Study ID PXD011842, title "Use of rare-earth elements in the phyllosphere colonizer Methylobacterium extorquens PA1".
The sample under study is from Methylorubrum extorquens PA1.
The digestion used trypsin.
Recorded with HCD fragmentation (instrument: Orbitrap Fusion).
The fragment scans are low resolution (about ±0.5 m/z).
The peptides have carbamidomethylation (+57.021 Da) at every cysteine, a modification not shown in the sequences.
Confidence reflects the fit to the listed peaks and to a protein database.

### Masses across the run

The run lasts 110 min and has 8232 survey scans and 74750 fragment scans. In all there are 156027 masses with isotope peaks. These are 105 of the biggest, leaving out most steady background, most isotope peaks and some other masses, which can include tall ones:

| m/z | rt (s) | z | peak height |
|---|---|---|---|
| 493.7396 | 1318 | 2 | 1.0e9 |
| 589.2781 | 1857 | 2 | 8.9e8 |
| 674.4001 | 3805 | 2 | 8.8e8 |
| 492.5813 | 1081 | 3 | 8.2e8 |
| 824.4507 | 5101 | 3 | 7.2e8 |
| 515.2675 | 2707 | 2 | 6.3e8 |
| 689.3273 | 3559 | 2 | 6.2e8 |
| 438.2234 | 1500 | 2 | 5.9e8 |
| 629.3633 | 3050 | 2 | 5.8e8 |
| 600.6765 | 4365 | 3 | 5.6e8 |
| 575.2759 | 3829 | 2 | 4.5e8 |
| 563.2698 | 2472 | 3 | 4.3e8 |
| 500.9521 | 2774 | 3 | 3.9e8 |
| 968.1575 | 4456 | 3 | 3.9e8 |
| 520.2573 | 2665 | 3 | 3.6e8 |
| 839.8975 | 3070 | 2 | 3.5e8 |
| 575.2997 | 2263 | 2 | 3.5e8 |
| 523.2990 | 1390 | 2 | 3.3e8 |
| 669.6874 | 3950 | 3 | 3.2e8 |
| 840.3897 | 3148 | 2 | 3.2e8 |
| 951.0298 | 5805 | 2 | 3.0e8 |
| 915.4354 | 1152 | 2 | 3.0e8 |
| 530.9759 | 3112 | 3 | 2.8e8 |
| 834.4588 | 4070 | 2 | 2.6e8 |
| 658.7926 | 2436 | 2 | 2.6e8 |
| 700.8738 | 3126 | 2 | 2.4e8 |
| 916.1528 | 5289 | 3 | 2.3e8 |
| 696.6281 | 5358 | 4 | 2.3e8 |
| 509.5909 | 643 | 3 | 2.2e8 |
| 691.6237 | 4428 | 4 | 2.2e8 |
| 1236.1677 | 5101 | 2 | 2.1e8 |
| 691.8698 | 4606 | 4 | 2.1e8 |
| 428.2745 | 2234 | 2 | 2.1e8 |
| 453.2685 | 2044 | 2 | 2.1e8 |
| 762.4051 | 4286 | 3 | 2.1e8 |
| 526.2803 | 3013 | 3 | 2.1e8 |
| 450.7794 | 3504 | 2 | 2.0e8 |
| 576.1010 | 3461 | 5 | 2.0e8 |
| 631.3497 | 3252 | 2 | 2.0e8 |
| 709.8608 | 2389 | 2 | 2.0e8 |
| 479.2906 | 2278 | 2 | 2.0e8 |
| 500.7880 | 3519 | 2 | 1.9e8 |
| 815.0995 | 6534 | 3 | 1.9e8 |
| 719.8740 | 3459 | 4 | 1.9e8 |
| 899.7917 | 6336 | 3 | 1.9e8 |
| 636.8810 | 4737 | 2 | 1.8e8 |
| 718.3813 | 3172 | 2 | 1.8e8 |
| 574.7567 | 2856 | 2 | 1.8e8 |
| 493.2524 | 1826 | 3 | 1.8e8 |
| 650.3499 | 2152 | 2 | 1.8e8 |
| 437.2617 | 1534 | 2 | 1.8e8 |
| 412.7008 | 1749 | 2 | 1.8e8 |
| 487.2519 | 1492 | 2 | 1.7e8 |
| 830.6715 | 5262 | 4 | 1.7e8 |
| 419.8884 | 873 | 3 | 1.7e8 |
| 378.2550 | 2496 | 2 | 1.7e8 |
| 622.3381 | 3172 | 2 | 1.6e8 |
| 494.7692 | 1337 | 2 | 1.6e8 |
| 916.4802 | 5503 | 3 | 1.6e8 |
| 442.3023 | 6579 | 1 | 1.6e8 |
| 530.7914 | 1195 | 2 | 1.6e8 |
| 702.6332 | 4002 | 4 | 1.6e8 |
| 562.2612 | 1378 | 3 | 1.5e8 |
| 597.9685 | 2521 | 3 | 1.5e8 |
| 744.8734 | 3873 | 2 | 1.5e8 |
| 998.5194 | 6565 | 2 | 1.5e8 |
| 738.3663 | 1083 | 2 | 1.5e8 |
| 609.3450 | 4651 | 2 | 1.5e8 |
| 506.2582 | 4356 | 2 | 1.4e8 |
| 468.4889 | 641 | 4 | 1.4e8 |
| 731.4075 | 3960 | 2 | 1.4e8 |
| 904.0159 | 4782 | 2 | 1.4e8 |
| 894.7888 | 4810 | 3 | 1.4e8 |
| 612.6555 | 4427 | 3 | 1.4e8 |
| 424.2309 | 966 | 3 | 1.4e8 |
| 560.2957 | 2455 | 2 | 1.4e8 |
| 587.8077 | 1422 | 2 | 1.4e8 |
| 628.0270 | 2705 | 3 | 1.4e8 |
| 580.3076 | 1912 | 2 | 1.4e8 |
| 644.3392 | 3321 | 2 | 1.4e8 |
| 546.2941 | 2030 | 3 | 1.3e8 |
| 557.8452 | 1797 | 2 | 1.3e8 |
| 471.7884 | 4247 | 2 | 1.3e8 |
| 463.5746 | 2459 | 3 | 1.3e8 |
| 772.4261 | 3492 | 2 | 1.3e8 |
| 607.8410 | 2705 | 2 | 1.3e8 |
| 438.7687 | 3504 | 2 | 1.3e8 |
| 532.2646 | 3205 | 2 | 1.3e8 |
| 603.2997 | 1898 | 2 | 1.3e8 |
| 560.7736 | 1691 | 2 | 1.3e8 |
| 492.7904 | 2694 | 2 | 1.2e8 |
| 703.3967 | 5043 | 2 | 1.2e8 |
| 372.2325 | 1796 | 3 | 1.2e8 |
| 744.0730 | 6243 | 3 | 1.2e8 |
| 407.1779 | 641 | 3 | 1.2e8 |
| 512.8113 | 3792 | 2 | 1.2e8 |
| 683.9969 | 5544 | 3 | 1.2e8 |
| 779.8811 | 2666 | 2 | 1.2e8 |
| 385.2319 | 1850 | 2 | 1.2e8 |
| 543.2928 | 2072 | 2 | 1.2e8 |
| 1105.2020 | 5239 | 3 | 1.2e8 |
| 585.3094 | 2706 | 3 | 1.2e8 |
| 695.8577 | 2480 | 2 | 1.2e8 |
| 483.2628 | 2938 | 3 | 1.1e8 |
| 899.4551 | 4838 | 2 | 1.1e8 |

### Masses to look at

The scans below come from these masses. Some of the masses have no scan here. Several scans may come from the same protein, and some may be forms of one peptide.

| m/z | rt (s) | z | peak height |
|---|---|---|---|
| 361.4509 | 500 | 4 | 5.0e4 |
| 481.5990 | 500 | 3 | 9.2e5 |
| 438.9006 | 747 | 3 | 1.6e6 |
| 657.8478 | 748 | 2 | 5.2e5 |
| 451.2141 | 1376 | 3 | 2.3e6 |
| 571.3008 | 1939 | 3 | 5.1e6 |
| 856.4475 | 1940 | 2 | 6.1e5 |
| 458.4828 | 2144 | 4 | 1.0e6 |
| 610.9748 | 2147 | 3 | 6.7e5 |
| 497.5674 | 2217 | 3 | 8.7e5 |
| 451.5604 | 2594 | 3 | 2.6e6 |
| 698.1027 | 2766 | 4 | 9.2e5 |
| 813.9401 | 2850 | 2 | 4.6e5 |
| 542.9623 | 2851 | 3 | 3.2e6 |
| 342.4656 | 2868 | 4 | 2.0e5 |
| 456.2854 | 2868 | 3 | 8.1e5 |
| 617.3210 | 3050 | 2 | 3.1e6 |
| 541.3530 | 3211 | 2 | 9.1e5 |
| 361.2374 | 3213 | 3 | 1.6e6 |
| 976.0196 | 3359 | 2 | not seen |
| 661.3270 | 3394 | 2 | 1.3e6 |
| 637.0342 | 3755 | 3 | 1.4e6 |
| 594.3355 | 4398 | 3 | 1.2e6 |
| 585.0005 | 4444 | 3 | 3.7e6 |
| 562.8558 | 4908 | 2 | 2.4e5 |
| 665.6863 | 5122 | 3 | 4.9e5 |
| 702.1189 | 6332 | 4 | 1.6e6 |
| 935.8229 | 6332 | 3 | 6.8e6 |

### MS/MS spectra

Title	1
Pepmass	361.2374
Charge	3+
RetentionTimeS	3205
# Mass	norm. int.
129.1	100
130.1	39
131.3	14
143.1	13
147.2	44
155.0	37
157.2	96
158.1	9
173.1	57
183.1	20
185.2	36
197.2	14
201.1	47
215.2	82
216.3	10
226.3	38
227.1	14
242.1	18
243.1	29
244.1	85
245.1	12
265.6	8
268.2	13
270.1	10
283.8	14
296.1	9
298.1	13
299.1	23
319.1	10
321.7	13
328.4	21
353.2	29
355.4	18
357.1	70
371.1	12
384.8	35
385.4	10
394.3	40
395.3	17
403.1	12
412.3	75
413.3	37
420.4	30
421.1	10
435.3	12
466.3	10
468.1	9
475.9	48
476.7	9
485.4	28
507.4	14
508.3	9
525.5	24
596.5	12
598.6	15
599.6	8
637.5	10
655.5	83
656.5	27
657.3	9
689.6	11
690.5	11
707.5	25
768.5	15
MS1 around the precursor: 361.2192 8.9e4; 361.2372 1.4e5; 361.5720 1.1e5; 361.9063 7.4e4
Best candidate: LEALGLKLPK
Est. probability: 0.99
Source protein: Endoribonuclease L-PSP (BK022_25960, A0A1S1P1T9, Methylorubrum extorquens)
What each peak is: {"y1": 147.2, "y2": 244.1, "y3": 357.1, "y4": 485.4, "y5": 598.6, "y6": 655.5, "y6++": 328.4, "y7": 768.5, "y7++": 384.8, "y1-H2O": 129.1, "y2-H2O": 226.3, "b3-H2O": 296.1, "a2": 215.2, "y6 isotope": 656.5}

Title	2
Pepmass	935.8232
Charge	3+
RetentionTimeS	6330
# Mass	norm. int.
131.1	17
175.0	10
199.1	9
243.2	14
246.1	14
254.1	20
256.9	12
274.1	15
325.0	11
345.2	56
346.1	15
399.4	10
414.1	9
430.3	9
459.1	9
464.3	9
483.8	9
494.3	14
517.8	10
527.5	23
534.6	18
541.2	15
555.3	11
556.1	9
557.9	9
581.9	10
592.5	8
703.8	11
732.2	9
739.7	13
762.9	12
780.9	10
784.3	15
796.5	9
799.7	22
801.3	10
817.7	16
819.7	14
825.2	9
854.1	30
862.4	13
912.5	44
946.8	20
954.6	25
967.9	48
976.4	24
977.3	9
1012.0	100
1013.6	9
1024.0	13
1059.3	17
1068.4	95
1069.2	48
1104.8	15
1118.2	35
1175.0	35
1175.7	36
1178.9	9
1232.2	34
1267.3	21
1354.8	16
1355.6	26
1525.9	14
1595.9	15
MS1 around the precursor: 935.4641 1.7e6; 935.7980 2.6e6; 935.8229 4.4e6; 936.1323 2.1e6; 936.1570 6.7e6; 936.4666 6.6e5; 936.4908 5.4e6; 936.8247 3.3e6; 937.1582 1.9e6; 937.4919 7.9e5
Best candidate: LCALNVLAQVQAAVGDLDHGVVQCVR
Est. probability: 0.98
Source protein: Endoribonuclease L-PSP (BK022_25960, A0A1S1P1T9, Methylorubrum extorquens)
What each peak is: {"y1": 175.0, "y7": 817.7, "y8": 954.6, "y12": 1354.8, "y14++": 762.9, "y15": 1595.9, "y16++": 862.4, "y18++": 976.4, "y19++": 1012.0, "y20++": 1068.4, "y22++": 1175.0, "b3": 345.2, "b7": 784.3, "b20++": 1024.0, "y20-H2O++": 1059.3, "b5-NH3": 555.3, "a2": 246.1, "a4": 430.3, "y2 or b2": 274.1}

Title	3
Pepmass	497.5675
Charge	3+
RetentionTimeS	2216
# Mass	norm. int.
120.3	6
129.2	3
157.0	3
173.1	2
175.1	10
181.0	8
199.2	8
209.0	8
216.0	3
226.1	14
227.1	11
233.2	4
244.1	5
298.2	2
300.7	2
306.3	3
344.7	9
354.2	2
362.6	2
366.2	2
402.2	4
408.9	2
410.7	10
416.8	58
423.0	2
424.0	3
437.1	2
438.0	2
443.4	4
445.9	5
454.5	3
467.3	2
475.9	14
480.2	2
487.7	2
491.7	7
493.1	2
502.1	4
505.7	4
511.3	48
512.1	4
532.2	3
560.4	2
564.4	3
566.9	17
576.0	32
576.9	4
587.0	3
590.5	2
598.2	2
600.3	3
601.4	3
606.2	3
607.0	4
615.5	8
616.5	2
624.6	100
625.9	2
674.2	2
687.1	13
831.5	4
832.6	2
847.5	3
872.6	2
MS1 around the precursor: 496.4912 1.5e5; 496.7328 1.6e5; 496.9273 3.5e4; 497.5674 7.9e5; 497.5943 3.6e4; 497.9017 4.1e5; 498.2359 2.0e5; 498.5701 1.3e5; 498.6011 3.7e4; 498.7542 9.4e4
Best candidate: ENPEAFDRDLER
Est. probability: 0.99
Source protein: Serine--tRNA ligase (serS, A9VY49, Methylorubrum extorquens)
What each peak is: {"y1": 175.1, "y4": 532.2, "y7++": 475.9, "y8++": 511.3, "y9++": 576.0, "y10++": 624.6, "y10+++": 416.8, "b2": 244.1, "y9-H2O++": 566.9, "y10-H2O++": 615.5, "y10-H2O+++": 410.7, "b2-H2O": 226.1, "a2": 216.0, "b6++ or y5++": 344.7}

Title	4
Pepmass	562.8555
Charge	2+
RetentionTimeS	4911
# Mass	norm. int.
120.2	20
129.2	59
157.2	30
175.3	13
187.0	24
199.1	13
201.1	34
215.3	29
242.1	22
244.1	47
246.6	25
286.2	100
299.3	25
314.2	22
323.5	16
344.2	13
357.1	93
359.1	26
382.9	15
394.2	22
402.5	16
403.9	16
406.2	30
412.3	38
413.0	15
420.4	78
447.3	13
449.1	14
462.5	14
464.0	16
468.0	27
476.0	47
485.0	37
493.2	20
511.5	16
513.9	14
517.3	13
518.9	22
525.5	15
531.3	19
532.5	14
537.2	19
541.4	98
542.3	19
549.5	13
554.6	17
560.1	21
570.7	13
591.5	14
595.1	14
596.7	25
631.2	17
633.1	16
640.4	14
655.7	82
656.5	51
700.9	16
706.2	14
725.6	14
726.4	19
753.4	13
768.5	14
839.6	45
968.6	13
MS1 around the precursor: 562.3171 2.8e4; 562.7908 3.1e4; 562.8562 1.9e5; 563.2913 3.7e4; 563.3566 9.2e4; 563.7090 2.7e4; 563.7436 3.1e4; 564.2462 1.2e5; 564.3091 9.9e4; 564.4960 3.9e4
Best candidate: [Carbamyl]-LEALGLKLPK
Est. probability: 0.85
Source protein: Endoribonuclease L-PSP (BK022_25960, A0A1S1P1T9, Methylorubrum extorquens)
What each peak is: {"y2": 244.1, "y6": 655.7, "y8": 839.6, "y8++": 420.4, "y9": 968.6, "b1": 157.2, "b2": 286.2, "b6": 640.4, "a1": 129.2, "b3 or y3": 357.1, "y9++ or y4": 485.0, "y7 or b7": 768.5}

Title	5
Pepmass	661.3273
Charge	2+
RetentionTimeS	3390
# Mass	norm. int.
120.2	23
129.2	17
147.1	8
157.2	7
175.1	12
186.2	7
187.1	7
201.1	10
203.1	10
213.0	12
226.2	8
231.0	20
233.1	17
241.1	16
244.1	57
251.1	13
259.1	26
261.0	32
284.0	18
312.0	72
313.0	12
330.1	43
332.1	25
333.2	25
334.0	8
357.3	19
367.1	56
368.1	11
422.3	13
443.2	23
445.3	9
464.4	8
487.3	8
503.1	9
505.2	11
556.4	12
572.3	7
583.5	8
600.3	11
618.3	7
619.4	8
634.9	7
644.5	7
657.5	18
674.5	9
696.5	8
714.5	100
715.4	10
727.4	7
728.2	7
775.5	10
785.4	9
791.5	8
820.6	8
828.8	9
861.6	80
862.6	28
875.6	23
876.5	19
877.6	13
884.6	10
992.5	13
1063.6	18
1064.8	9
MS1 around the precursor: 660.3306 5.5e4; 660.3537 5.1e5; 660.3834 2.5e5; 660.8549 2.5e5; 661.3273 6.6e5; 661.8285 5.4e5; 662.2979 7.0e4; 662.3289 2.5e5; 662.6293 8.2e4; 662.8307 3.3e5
Best candidate: EEAMFGTAQLPK
Est. probability: 0.99
Source protein: Serine--tRNA ligase (serS, A9VY49, Methylorubrum extorquens)
What each peak is: {"y1": 147.1, "y2": 244.1, "y3": 357.3, "y5": 556.4, "y6": 657.5, "y7": 714.5, "y8": 861.6, "y9": 992.5, "y10": 1063.6, "b2": 259.1, "b3": 330.1, "y1-H2O": 129.2, "y2-H2O": 226.2, "y7-H2O": 696.5, "b2-H2O": 241.1, "b3-H2O": 312.0, "b4-H2O": 443.2, "a2": 231.0, "immonium F": 120.2, "y7 isotope": 715.4, "y8 isotope": 862.6}

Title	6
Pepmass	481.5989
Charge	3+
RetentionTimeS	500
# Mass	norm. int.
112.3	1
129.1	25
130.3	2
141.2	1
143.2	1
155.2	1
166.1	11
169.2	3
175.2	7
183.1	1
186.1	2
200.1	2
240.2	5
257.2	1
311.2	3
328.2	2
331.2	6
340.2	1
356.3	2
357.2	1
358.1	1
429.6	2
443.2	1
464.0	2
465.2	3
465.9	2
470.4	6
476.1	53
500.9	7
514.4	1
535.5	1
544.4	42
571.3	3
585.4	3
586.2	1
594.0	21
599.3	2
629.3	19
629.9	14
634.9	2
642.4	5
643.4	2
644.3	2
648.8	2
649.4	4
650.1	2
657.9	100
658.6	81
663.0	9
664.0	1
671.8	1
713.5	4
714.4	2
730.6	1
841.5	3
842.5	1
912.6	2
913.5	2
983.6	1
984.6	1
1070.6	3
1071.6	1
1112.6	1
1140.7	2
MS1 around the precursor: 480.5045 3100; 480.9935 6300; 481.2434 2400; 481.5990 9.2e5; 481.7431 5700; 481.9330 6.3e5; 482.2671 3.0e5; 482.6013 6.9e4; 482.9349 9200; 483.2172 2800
Best candidate: KGAVSAAQAAQERR
Est. probability: 0.99
Source protein: Serine--tRNA ligase (serS, A9VY49, Methylorubrum extorquens)
What each peak is: {"y1": 175.2, "y2": 331.2, "y2++": 166.1, "y8++": 465.2, "y9++": 500.9, "y10++": 544.4, "y11++": 594.0, "y12++": 629.3, "y13++": 657.9, "b2": 186.1, "b3++": 129.1, "b4": 356.3, "b7": 585.4, "b8": 713.5, "y4-NH3": 571.3, "y5-NH3": 642.4, "y7-NH3": 841.5, "y10-NH3": 1070.6, "y13-H2O++": 648.8, "b2-NH3": 169.2, "b3-NH3": 240.2, "parent-H2O+++": 476.1, "b7 isotope": 586.2, "y5-NH3 isotope": 643.4, "b8 isotope": 714.4, "y7-NH3 isotope": 842.5, "y10-NH3 isotope": 1071.6}

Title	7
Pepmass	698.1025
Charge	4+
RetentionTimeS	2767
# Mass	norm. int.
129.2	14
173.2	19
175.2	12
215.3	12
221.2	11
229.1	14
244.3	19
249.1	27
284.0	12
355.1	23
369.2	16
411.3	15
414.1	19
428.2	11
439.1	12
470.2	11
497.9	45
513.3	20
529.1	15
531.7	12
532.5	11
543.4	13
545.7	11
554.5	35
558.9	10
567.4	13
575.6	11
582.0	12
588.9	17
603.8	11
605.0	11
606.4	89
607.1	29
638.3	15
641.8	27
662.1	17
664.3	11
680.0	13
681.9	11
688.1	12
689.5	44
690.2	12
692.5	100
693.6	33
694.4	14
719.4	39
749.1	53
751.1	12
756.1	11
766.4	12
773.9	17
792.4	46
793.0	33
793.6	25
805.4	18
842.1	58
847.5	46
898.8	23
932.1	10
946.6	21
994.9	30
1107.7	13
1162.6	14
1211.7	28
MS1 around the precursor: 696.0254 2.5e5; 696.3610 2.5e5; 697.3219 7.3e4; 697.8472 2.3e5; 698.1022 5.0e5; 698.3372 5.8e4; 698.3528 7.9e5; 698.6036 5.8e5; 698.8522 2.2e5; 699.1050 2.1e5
Best candidate: [Gln->pyro-Glu]-QHQFNKVELVSITAPEKSAEEHER
Est. probability: 0.99
Source protein: Serine--tRNA ligase (serS, A9VY49, Methylorubrum extorquens)
What each peak is: {"y1": 175.2, "y10": 1211.7, "y10++": 606.4, "y12++": 692.5, "y13++": 749.1, "y14++": 792.4, "y15++": 842.1, "y16++": 898.8, "y21+++": 805.4, "b2": 249.1, "b5": 638.3, "b6": 766.4, "b8++": 497.9, "b9": 1107.7, "b9++": 554.5, "b10++": 603.8, "b7-H2O": 847.5, "a2 or y3++": 221.2}

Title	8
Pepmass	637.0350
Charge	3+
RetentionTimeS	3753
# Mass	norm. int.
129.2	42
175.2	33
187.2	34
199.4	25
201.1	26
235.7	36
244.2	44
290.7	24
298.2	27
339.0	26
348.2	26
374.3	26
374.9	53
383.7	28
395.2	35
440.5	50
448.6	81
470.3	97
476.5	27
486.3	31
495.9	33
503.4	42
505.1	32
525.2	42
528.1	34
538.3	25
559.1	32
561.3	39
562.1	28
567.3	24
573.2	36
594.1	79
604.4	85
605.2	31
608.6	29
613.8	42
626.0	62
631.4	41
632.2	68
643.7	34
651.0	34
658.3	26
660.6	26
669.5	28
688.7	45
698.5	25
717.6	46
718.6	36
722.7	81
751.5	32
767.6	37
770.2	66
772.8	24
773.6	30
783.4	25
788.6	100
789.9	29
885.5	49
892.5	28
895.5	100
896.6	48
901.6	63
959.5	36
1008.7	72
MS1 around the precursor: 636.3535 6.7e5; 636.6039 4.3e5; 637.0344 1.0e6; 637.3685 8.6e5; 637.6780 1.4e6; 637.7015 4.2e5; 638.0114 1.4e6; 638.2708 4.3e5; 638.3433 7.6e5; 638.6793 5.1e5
Best candidate: RGLAPLSAELIALDDARK
Est. probability: 0.99
Source protein: Serine--tRNA ligase (serS, A9VY49, Methylorubrum extorquens)
What each peak is: {"y3": 374.3, "y5": 604.4, "y7": 788.6, "y8": 901.6, "y9+++": 339.0, "b7++": 348.2, "b8++": 383.7, "b9": 895.5, "b9++": 448.6, "b10": 1008.7, "b10++": 505.1, "b11++": 561.3, "a1 or y1-H2O": 129.2, "parent-H2O+++": 631.4, "y5 isotope": 605.2, "b9 isotope": 896.6}

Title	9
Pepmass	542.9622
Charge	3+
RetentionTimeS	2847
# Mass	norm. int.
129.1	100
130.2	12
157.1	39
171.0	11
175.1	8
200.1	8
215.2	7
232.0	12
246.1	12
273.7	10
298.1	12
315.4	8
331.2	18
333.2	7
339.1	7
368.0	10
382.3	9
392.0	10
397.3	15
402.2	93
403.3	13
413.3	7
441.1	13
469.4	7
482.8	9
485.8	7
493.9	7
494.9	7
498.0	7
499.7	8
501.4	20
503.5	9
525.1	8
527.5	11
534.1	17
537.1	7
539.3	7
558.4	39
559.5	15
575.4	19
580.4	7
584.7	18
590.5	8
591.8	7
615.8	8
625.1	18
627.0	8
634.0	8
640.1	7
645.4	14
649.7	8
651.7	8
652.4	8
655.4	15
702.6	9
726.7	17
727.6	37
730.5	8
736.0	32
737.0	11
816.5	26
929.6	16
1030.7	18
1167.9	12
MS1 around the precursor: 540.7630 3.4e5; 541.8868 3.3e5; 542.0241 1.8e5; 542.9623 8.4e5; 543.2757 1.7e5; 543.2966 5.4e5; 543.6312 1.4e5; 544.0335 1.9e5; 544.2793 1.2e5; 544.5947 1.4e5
Best candidate: GVGFVHTLNGSGVAVGR
Est. probability: 0.99
Source protein: Serine--tRNA ligase (serS, A9VY49, Methylorubrum extorquens)
What each peak is: {"y1": 175.1, "y2": 232.0, "y3": 331.2, "y4": 402.2, "y5": 501.4, "y6": 558.4, "y7": 645.4, "y8": 702.6, "y9": 816.5, "y10": 929.6, "y11": 1030.7, "y12++": 584.7, "y13++": 634.0, "y15++": 736.0, "b2": 157.1, "y2-NH3": 215.2, "y12-H2O++": 575.4, "y13-H2O++": 625.1, "b8-H2O++": 397.3, "b10-H2O++": 482.8, "a2": 129.1, "a4": 333.2, "parent-H2O+++": 537.1, "y4 isotope": 403.3, "y6 isotope": 559.5}

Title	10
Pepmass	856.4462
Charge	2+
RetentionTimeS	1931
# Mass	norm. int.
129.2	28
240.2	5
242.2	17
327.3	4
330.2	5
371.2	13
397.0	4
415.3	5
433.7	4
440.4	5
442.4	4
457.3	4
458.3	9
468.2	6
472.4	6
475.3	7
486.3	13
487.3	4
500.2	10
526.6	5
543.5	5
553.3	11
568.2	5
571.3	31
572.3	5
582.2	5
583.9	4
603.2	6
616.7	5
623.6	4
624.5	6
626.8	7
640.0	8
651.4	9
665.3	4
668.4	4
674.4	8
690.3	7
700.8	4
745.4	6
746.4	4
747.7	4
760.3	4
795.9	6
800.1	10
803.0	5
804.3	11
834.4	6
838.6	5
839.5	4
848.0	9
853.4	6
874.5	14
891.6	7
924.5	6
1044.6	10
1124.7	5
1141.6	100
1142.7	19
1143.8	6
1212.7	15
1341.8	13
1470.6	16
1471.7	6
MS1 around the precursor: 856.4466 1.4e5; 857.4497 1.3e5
Best candidate: LKEEAPGLEAAQGEAAK
Est. probability: 0.99
Source protein: Serine--tRNA ligase (serS, A9VY49, Methylorubrum extorquens)
What each peak is: {"y5": 475.3, "y6": 603.2, "y7": 674.4, "y8": 745.4, "y9": 874.5, "y11": 1044.6, "y12": 1141.6, "y13": 1212.7, "y14": 1341.8, "y15": 1470.6, "y16++": 800.1, "b2": 242.2, "b3": 371.2, "b4": 500.2, "b5": 571.3, "b6": 668.4, "b8": 838.6, "y1-H2O": 129.2, "y5-H2O": 457.3, "y5-NH3": 458.3, "b5-H2O": 553.3, "b6-NH3": 651.4, "a4": 472.4, "a5": 543.5, "b5 isotope": 572.3, "y12 isotope": 1142.7, "y15 isotope": 1471.7}

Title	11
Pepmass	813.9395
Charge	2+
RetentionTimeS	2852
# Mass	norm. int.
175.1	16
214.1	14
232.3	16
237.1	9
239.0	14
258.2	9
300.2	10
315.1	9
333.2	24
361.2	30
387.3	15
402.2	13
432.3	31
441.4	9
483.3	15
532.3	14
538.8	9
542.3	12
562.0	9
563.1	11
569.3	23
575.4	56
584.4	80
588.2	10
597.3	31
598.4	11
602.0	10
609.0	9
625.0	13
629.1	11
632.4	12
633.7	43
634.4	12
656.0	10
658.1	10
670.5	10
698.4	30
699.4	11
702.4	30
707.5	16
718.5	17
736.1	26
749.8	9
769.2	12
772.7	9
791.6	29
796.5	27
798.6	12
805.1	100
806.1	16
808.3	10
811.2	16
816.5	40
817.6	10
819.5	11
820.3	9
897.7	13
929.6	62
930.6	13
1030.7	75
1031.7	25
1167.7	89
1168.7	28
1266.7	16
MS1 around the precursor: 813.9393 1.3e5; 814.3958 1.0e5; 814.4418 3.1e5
The same neutral mass as scan 9, at another charge and at about the same time. The peaks in common include scan 9's y2, y4, y8, y9, y10, y11, y12++ and y15++.
Best candidate: GVGFVHTLNGSGVAVGR
Est. probability: 0.99
Source protein: Serine--tRNA ligase (serS, A9VY49, Methylorubrum extorquens)
What each peak is: {"y1": 175.1, "y2": 232.3, "y4": 402.2, "y8": 702.4, "y9": 816.5, "y10": 929.6, "y11": 1030.7, "y12": 1167.7, "y12++": 584.4, "y13": 1266.7, "y14++": 707.5, "y15++": 736.1, "b3": 214.1, "b4": 361.2, "b6": 597.3, "b7": 698.4, "a4": 333.2, "a5": 432.3, "a6": 569.3, "parent-H2O++": 805.1, "b6 isotope": 598.4, "b7 isotope": 699.4, "y9 isotope": 817.6, "y10 isotope": 930.6, "y11 isotope": 1031.7, "y12 isotope": 1168.7}

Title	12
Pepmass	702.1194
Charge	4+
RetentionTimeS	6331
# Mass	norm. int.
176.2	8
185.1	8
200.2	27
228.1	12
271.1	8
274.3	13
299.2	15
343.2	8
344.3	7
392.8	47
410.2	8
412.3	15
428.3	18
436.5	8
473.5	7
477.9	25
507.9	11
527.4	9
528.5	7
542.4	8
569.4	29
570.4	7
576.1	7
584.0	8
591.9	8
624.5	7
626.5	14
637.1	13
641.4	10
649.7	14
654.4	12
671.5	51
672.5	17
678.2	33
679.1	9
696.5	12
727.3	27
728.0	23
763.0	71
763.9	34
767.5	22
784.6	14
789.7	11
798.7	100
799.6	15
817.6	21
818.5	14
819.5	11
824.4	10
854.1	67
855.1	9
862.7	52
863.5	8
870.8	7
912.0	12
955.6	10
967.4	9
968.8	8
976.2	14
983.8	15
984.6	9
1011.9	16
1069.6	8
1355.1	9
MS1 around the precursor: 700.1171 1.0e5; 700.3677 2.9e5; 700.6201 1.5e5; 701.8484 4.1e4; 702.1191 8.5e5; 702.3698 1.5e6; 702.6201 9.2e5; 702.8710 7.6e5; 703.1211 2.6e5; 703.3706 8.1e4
The same neutral mass as scan 2, at another charge and at about the same time. Shared peaks include scan 2's b7, y7, y14++, y16++, y18++ and y19++.
Best candidate: LCALNVLAQVQAAVGDLDHGVVQCVR
Est. probability: 0.99
Source protein: Endoribonuclease L-PSP (BK022_25960, A0A1S1P1T9, Methylorubrum extorquens)
What each peak is: {"y7": 817.6, "y8++": 477.9, "y9": 1069.6, "y10++": 591.9, "y11++": 649.7, "y12++": 678.2, "y13++": 727.3, "y14++": 763.0, "y15++": 798.7, "y16++": 862.7, "y17++": 912.0, "y18++": 976.2, "y19++": 1011.9, "b6": 671.5, "b7": 784.6, "b7++": 392.8, "b9": 983.8, "y15-H2O++": 789.7, "b6-NH3": 654.4, "b7-NH3": 767.5, "a9": 955.6, "y2 or b2": 274.3, "b6 isotope": 672.5, "y7 isotope": 818.5, "b9 isotope": 984.6}

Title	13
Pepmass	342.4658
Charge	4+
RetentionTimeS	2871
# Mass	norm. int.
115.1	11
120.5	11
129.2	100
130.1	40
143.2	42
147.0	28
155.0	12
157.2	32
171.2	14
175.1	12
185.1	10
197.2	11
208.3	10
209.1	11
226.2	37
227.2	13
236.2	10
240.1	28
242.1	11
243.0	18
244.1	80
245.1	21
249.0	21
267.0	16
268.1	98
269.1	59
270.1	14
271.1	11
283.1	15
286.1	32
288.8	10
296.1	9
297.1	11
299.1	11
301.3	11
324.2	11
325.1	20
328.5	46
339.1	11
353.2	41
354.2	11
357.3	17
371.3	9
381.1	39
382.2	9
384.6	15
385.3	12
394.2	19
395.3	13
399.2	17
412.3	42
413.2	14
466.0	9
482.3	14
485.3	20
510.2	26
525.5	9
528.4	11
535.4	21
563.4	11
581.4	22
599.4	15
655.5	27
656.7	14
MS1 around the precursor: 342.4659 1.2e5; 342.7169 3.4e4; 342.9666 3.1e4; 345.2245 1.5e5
Relative to scan 1, this peptide measures about 285.14 Da heavier. The peaks in common include that scan's y1, y2, y3, y4 and y6++.
Best candidate: ERLEALGLKLPK
Est. probability: 0.99
Source protein: Endoribonuclease L-PSP (BK022_25960, A0A1S1P1T9, Methylorubrum extorquens)
What each peak is: {"y1": 147.0, "y2": 244.1, "y3": 357.3, "y4": 485.3, "y6++": 328.5, "b2": 286.1, "b3": 399.2, "b5": 599.4, "y2-H2O": 226.2, "b4-H2O": 510.2, "y5-NH3 or b5-H2O": 581.4}

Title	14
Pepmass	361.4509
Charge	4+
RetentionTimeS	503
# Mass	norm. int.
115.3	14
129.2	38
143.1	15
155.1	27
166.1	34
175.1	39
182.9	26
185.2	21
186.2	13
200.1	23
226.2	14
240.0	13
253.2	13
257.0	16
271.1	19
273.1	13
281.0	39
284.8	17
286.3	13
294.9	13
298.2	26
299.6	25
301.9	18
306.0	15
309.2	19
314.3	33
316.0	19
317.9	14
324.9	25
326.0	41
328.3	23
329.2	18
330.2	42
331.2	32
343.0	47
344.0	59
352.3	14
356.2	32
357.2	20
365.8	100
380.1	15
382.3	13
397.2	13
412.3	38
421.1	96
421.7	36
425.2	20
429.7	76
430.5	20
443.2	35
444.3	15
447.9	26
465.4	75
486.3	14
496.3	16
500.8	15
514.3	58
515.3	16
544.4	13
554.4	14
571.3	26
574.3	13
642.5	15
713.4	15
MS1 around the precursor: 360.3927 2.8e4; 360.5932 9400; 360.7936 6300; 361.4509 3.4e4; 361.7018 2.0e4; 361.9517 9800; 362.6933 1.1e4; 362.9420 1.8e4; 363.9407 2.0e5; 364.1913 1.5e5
Same neutral mass as scan 6, at another charge and at about the same time. Shared peaks include scan 6's b3++, b4, y1, y2, y2++, y8++, y9++ and y10++.
Best candidate: KGAVSAAQAAQERR
Est. probability: 0.99
Source protein: Serine--tRNA ligase (serS, A9VY49, Methylorubrum extorquens)
What each peak is: {"y1": 175.1, "y2": 331.2, "y2++": 166.1, "y5++": 330.2, "y6++": 365.8, "y7++": 429.7, "y8++": 465.4, "y9++": 500.8, "y10++": 544.4, "b3++": 129.2, "b4": 356.2, "b5": 443.2, "b6": 514.3, "y4-NH3": 571.3, "b5-H2O": 425.2, "b6-H2O": 496.3, "a6": 486.3, "b5 isotope": 444.3, "b6 isotope": 515.3}

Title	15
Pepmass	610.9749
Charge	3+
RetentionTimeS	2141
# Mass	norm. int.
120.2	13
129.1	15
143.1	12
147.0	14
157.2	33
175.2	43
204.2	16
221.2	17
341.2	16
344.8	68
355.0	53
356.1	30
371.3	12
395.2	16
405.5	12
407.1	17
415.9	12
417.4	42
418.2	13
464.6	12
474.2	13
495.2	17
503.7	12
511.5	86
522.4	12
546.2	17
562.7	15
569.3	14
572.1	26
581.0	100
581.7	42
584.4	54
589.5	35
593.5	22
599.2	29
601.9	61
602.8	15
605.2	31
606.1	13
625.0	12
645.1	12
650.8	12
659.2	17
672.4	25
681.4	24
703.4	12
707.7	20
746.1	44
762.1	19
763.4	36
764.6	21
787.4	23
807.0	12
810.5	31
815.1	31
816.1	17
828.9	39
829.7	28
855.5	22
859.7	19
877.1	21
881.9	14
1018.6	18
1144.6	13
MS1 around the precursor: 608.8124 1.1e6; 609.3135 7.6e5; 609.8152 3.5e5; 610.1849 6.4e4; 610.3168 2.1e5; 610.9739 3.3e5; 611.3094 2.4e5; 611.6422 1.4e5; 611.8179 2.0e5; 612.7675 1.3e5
Compared with scan 3, this peptide measures about 340.22 Da heavier. The peaks in common include scan 3's y1 and y8++. Shifted by that mass, divided by the ion's charge: that scan's b2 to 584.4 (b5 here), y9++ to 746.1 (y12++ here).
Best candidate: AIRENPEAFDRDLER
Est. probability: 0.99
Source protein: Serine--tRNA ligase (serS, A9VY49, Methylorubrum extorquens)
What each peak is: {"y1": 175.2, "y3": 417.4, "y5++": 344.8, "y8++": 511.5, "y12++": 746.1, "b5": 584.4, "b7": 810.5, "b14++": 828.9, "y11-H2O++": 672.4, "a2 or y1-H2O": 157.2, "b6 or y11++": 681.4, "parent-H2O+++": 605.2, "immonium F": 120.2, "y3 isotope": 418.2}

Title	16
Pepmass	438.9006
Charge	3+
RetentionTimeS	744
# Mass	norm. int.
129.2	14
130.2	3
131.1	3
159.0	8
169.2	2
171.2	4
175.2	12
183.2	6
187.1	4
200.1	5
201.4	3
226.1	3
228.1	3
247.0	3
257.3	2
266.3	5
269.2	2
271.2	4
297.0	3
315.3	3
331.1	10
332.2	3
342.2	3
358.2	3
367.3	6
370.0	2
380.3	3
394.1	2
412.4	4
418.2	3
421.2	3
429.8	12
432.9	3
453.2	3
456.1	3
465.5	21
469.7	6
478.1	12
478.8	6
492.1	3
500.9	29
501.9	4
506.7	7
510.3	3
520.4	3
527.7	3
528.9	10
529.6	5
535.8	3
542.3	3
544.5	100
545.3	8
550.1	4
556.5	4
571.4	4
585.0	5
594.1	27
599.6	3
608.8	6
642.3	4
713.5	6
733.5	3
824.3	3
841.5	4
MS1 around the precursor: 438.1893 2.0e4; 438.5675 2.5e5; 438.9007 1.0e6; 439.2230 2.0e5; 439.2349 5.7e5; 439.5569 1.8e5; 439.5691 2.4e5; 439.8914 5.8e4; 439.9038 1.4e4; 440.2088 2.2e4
Relative to scan 14, the neutral mass is about 128.09 Da lighter. The peaks in common include that scan's y1, y2, y7++, y8++, y9++ and y10++. Shifted by that mass: that scan's b4 to 228.1 (b3 here).
Best candidate: GAVSAAQAAQERR
Est. probability: 0.99
Source protein: Serine--tRNA ligase (serS, A9VY49, Methylorubrum extorquens)
What each peak is: {"y1": 175.2, "y2": 331.1, "y7++": 429.8, "y8++": 465.5, "y9++": 500.9, "y10++": 544.5, "y11++": 594.1, "b2": 129.2, "b3": 228.1, "a3": 200.1}

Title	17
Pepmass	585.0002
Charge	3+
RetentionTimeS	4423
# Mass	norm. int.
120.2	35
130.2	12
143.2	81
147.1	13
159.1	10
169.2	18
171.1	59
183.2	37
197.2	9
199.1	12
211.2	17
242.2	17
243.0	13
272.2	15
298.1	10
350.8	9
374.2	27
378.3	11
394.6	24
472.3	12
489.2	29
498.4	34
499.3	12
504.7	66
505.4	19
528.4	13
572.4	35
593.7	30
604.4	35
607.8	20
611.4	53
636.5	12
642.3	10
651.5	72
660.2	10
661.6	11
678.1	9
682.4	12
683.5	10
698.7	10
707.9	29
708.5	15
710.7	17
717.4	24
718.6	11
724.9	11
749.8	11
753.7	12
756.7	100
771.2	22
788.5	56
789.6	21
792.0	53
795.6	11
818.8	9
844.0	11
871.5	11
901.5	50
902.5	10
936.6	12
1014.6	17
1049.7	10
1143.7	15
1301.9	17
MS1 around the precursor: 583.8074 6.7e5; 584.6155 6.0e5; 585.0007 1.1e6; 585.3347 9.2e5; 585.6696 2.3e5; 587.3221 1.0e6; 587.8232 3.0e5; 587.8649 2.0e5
Against scan 8, this peptide measures about 156.10 Da lighter. Recurring here: scan 8's y3, y5, y7 and y8.
Best candidate: GLAPLSAELIALDDARK
Est. probability: 0.99
Source protein: Serine--tRNA ligase (serS, A9VY49, Methylorubrum extorquens)
What each peak is: {"y1": 147.1, "y3": 374.2, "y4": 489.2, "y5": 604.4, "y6": 717.4, "y7": 788.5, "y8": 901.5, "y9": 1014.6, "y10": 1143.7, "y10++": 572.4, "y11++": 607.8, "y12": 1301.9, "y12++": 651.5, "y13++": 707.9, "y14++": 756.7, "y14+++": 504.7, "y15++": 792.0, "b2": 171.1, "b3": 242.2, "a2": 143.2, "y4-NH3 or y13+++": 472.3, "y6 isotope": 718.6, "y7 isotope": 789.6, "y8 isotope": 902.5}

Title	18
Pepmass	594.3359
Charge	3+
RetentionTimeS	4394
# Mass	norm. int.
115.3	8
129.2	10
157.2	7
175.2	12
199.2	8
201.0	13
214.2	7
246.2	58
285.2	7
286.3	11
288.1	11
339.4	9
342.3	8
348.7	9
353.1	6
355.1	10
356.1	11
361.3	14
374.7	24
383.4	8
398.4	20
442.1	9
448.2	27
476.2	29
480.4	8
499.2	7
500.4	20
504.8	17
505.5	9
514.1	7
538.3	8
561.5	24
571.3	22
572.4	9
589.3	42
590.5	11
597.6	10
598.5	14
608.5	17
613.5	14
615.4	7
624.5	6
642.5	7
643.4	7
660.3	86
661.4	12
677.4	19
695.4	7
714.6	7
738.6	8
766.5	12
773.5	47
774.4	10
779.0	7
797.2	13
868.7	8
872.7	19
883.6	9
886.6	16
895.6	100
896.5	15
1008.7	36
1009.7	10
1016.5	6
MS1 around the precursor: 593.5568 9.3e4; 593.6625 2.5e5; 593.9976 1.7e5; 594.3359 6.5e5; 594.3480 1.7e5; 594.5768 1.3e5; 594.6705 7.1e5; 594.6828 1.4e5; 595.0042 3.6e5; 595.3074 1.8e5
Compared with scan 8, this peptide measures about 128.10 Da lighter. The peaks in common include scan 8's b9, b9++, b10, b10++ and b11++. Shifted by that mass: that scan's y3 to 246.2 (y2 here), y5 to 476.2 (y4 here), y7 to 660.3 (y6 here), y8 to 773.5 (y7 here).
Best candidate: RGLAPLSAELIALDDAR
Est. probability: 0.99
Source protein: Serine--tRNA ligase (serS, A9VY49, Methylorubrum extorquens)
What each peak is: {"y1": 175.2, "y2": 246.2, "y3": 361.3, "y4": 476.2, "y5": 589.3, "y6": 660.3, "y7": 773.5, "y8": 886.6, "b2": 214.2, "b4": 398.4, "b6": 608.5, "b7": 695.4, "b8": 766.5, "b9": 895.6, "b9++": 448.2, "b10": 1008.7, "b10++": 504.8, "b11++": 561.5, "y1-H2O": 157.2, "y5-H2O": 571.3, "y6-H2O": 642.5, "b7-H2O": 677.4, "a1": 129.2, "y5-H2O isotope": 572.4, "y6 isotope": 661.4, "y7 isotope": 774.4, "b9 isotope": 896.5, "b10 isotope": 1009.7}

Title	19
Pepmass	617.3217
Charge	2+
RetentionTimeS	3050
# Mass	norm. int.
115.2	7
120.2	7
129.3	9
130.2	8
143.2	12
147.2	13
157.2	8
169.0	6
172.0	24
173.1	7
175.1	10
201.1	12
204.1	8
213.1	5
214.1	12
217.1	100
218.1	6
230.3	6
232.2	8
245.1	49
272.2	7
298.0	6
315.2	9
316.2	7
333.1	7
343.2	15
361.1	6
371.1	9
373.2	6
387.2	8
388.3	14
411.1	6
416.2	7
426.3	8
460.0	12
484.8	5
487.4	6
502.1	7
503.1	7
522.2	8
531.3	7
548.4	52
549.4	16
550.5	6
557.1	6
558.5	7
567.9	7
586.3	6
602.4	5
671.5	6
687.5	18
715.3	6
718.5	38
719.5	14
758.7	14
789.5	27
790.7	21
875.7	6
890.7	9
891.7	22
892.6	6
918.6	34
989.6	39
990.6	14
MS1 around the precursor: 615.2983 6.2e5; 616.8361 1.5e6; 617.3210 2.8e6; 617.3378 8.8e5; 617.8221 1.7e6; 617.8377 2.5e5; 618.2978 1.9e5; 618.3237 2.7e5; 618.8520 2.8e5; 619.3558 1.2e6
Best candidate: MLACAEAVLQK
Est. probability: 0.99
Source protein: Serine--tRNA ligase (serS, A9VY49, Methylorubrum extorquens)
What each peak is: {"y1": 147.2, "y3": 388.3, "y4": 487.4, "y5": 558.5, "y6": 687.5, "y7": 758.7, "y8": 918.6, "y8++": 460.0, "y9": 989.6, "b2": 245.1, "b3": 316.2, "y1-H2O": 129.3, "a2": 217.1, "y9 isotope": 990.6}

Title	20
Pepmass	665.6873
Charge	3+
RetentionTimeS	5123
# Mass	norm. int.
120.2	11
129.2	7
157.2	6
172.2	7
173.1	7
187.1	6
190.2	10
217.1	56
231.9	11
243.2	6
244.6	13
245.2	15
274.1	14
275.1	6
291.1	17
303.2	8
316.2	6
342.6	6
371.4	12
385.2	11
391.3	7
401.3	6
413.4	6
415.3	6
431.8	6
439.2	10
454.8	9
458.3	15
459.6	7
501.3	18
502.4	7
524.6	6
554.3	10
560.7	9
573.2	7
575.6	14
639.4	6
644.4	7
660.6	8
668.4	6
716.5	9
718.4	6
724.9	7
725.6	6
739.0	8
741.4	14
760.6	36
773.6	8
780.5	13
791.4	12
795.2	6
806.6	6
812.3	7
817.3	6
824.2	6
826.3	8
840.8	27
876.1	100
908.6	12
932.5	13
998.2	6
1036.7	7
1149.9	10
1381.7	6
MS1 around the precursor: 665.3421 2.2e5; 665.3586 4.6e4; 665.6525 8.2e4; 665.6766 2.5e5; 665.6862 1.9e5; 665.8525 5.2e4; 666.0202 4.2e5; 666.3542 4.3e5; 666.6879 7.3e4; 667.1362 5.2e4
Compared with scan 19, the neutral mass is about 761.41 Da heavier. Recurring here: scan 19's b2 and b3. Moved by the same mass, divided by the ion's charge: scan 19's y1 to 908.6 (y7 here), y3 to 1149.9 (y9 here), y8++ to 840.8 (y14++ here).
Best candidate: MLACAEAVLQKLDLTYR
Est. probability: 0.99
Source protein: Serine--tRNA ligase (serS, A9VY49, Methylorubrum extorquens)
What each peak is: {"y3": 439.2, "y6": 780.5, "y7": 908.6, "y7++": 454.8, "y8": 1036.7, "y9": 1149.9, "y9++": 575.6, "y11++": 660.6, "y12++": 724.9, "y13++": 760.6, "y14++": 840.8, "y14+++": 560.7, "y15++": 876.1, "y16++": 932.5, "b2": 245.2, "b3": 316.2, "y1-H2O": 157.2, "b4-H2O": 458.3, "a2": 217.1}

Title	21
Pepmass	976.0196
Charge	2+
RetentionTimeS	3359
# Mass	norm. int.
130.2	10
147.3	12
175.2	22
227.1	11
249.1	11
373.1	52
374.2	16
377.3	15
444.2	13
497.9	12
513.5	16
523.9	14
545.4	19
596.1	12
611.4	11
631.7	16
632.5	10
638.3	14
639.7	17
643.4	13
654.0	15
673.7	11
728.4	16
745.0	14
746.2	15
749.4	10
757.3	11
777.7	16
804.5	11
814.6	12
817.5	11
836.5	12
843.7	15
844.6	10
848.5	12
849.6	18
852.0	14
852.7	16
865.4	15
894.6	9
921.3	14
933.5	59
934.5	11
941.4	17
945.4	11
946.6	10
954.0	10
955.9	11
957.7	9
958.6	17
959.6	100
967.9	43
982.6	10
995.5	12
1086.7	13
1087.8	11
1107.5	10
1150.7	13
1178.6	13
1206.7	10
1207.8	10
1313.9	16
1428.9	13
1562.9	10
Against scan 7, this peptide measures about 838.36 Da lighter. Recurring here: that scan's b2, b5, b8++ and b9. Shifted by that mass: scan 7's y10 to 373.1 (y3 here).
Best candidate: [Gln->pyro-Glu]-QHQFNKVELVSITAPEK
Est. probability: 0.99
Source protein: Serine--tRNA ligase (serS, A9VY49, Methylorubrum extorquens)
What each peak is: {"y1": 147.3, "y3": 373.1, "y4": 444.2, "y5": 545.4, "y9": 957.7, "y10": 1086.7, "y12": 1313.9, "y15++": 852.0, "b2": 249.1, "b3": 377.3, "b5": 638.3, "b7": 865.4, "b8++": 497.9, "b9": 1107.5, "b10": 1206.7, "y1-NH3": 130.2, "y7-NH3": 728.4, "b6-NH3": 749.4, "b7-NH3": 848.5, "parent-NH3++": 967.9, "y3 isotope": 374.2, "y10 isotope": 1087.8, "b10 isotope": 1207.8}

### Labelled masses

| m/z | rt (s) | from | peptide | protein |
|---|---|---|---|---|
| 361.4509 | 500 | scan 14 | KGAVSAAQAAQERR | serS |
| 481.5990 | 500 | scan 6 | KGAVSAAQAAQERR | serS |
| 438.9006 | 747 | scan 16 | GAVSAAQAAQERR | serS |
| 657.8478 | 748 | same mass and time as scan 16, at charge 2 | GAVSAAQAAQERR | serS |
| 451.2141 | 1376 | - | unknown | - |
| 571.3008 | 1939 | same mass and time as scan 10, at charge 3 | LKEEAPGLEAAQGEAAK | serS |
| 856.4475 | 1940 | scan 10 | LKEEAPGLEAAQGEAAK | serS |
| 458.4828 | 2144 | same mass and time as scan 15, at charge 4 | AIRENPEAFDRDLER | serS |
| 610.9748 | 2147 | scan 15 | AIRENPEAFDRDLER | serS |
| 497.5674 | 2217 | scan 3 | ENPEAFDRDLER | serS |
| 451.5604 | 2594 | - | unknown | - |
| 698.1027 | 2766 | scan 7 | [Gln->pyro-Glu]-QHQFNKVELVSITAPEKSAEEHER | serS |
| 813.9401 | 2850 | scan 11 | GVGFVHTLNGSGVAVGR | serS |
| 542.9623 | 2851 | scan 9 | GVGFVHTLNGSGVAVGR | serS |
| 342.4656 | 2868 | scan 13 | ERLEALGLKLPK | Endoribonuclease L-PSP (A0A1S1P1T9) |
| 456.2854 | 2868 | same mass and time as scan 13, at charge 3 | ERLEALGLKLPK | Endoribonuclease L-PSP (A0A1S1P1T9) |
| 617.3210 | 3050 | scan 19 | MLACAEAVLQK | serS |
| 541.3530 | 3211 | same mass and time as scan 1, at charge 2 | LEALGLKLPK | Endoribonuclease L-PSP (A0A1S1P1T9) |
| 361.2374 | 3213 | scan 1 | LEALGLKLPK | Endoribonuclease L-PSP (A0A1S1P1T9) |
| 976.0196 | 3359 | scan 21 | [Gln->pyro-Glu]-QHQFNKVELVSITAPEK | serS |
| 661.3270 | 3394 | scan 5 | EEAMFGTAQLPK | serS |
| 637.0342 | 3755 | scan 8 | RGLAPLSAELIALDDARK | serS |
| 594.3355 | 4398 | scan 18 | RGLAPLSAELIALDDAR | serS |
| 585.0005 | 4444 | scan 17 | GLAPLSAELIALDDARK | serS |
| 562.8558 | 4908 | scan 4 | [Carbamyl]-LEALGLKLPK | Endoribonuclease L-PSP (A0A1S1P1T9) |
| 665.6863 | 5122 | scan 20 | MLACAEAVLQKLDLTYR | serS |
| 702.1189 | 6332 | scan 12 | LCALNVLAQVQAAVGDLDHGVVQCVR | Endoribonuclease L-PSP (A0A1S1P1T9) |
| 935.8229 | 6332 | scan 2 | LCALNVLAQVQAAVGDLDHGVVQCVR | Endoribonuclease L-PSP (A0A1S1P1T9) |

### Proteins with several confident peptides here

- Scans 1, 2, 4, 12 and 13: 3 peptides of Endoribonuclease L-PSP (BK022_25960, A0A1S1P1T9, Methylorubrum extorquens). These scans cover residues 6-17 and 72-97 of its 157 residues.
- Scans 3, 5, 6, 7, 8, 9, 10, 11, 14, 15, 16, 17, 18, 19, 20 and 21: 14 peptides of Serine--tRNA ligase (serS, A9VY49, Methylorubrum extorquens). These scans cover residues 6-51, 80-96, 203-214, 278-318 and 375-391 of its 428 residues.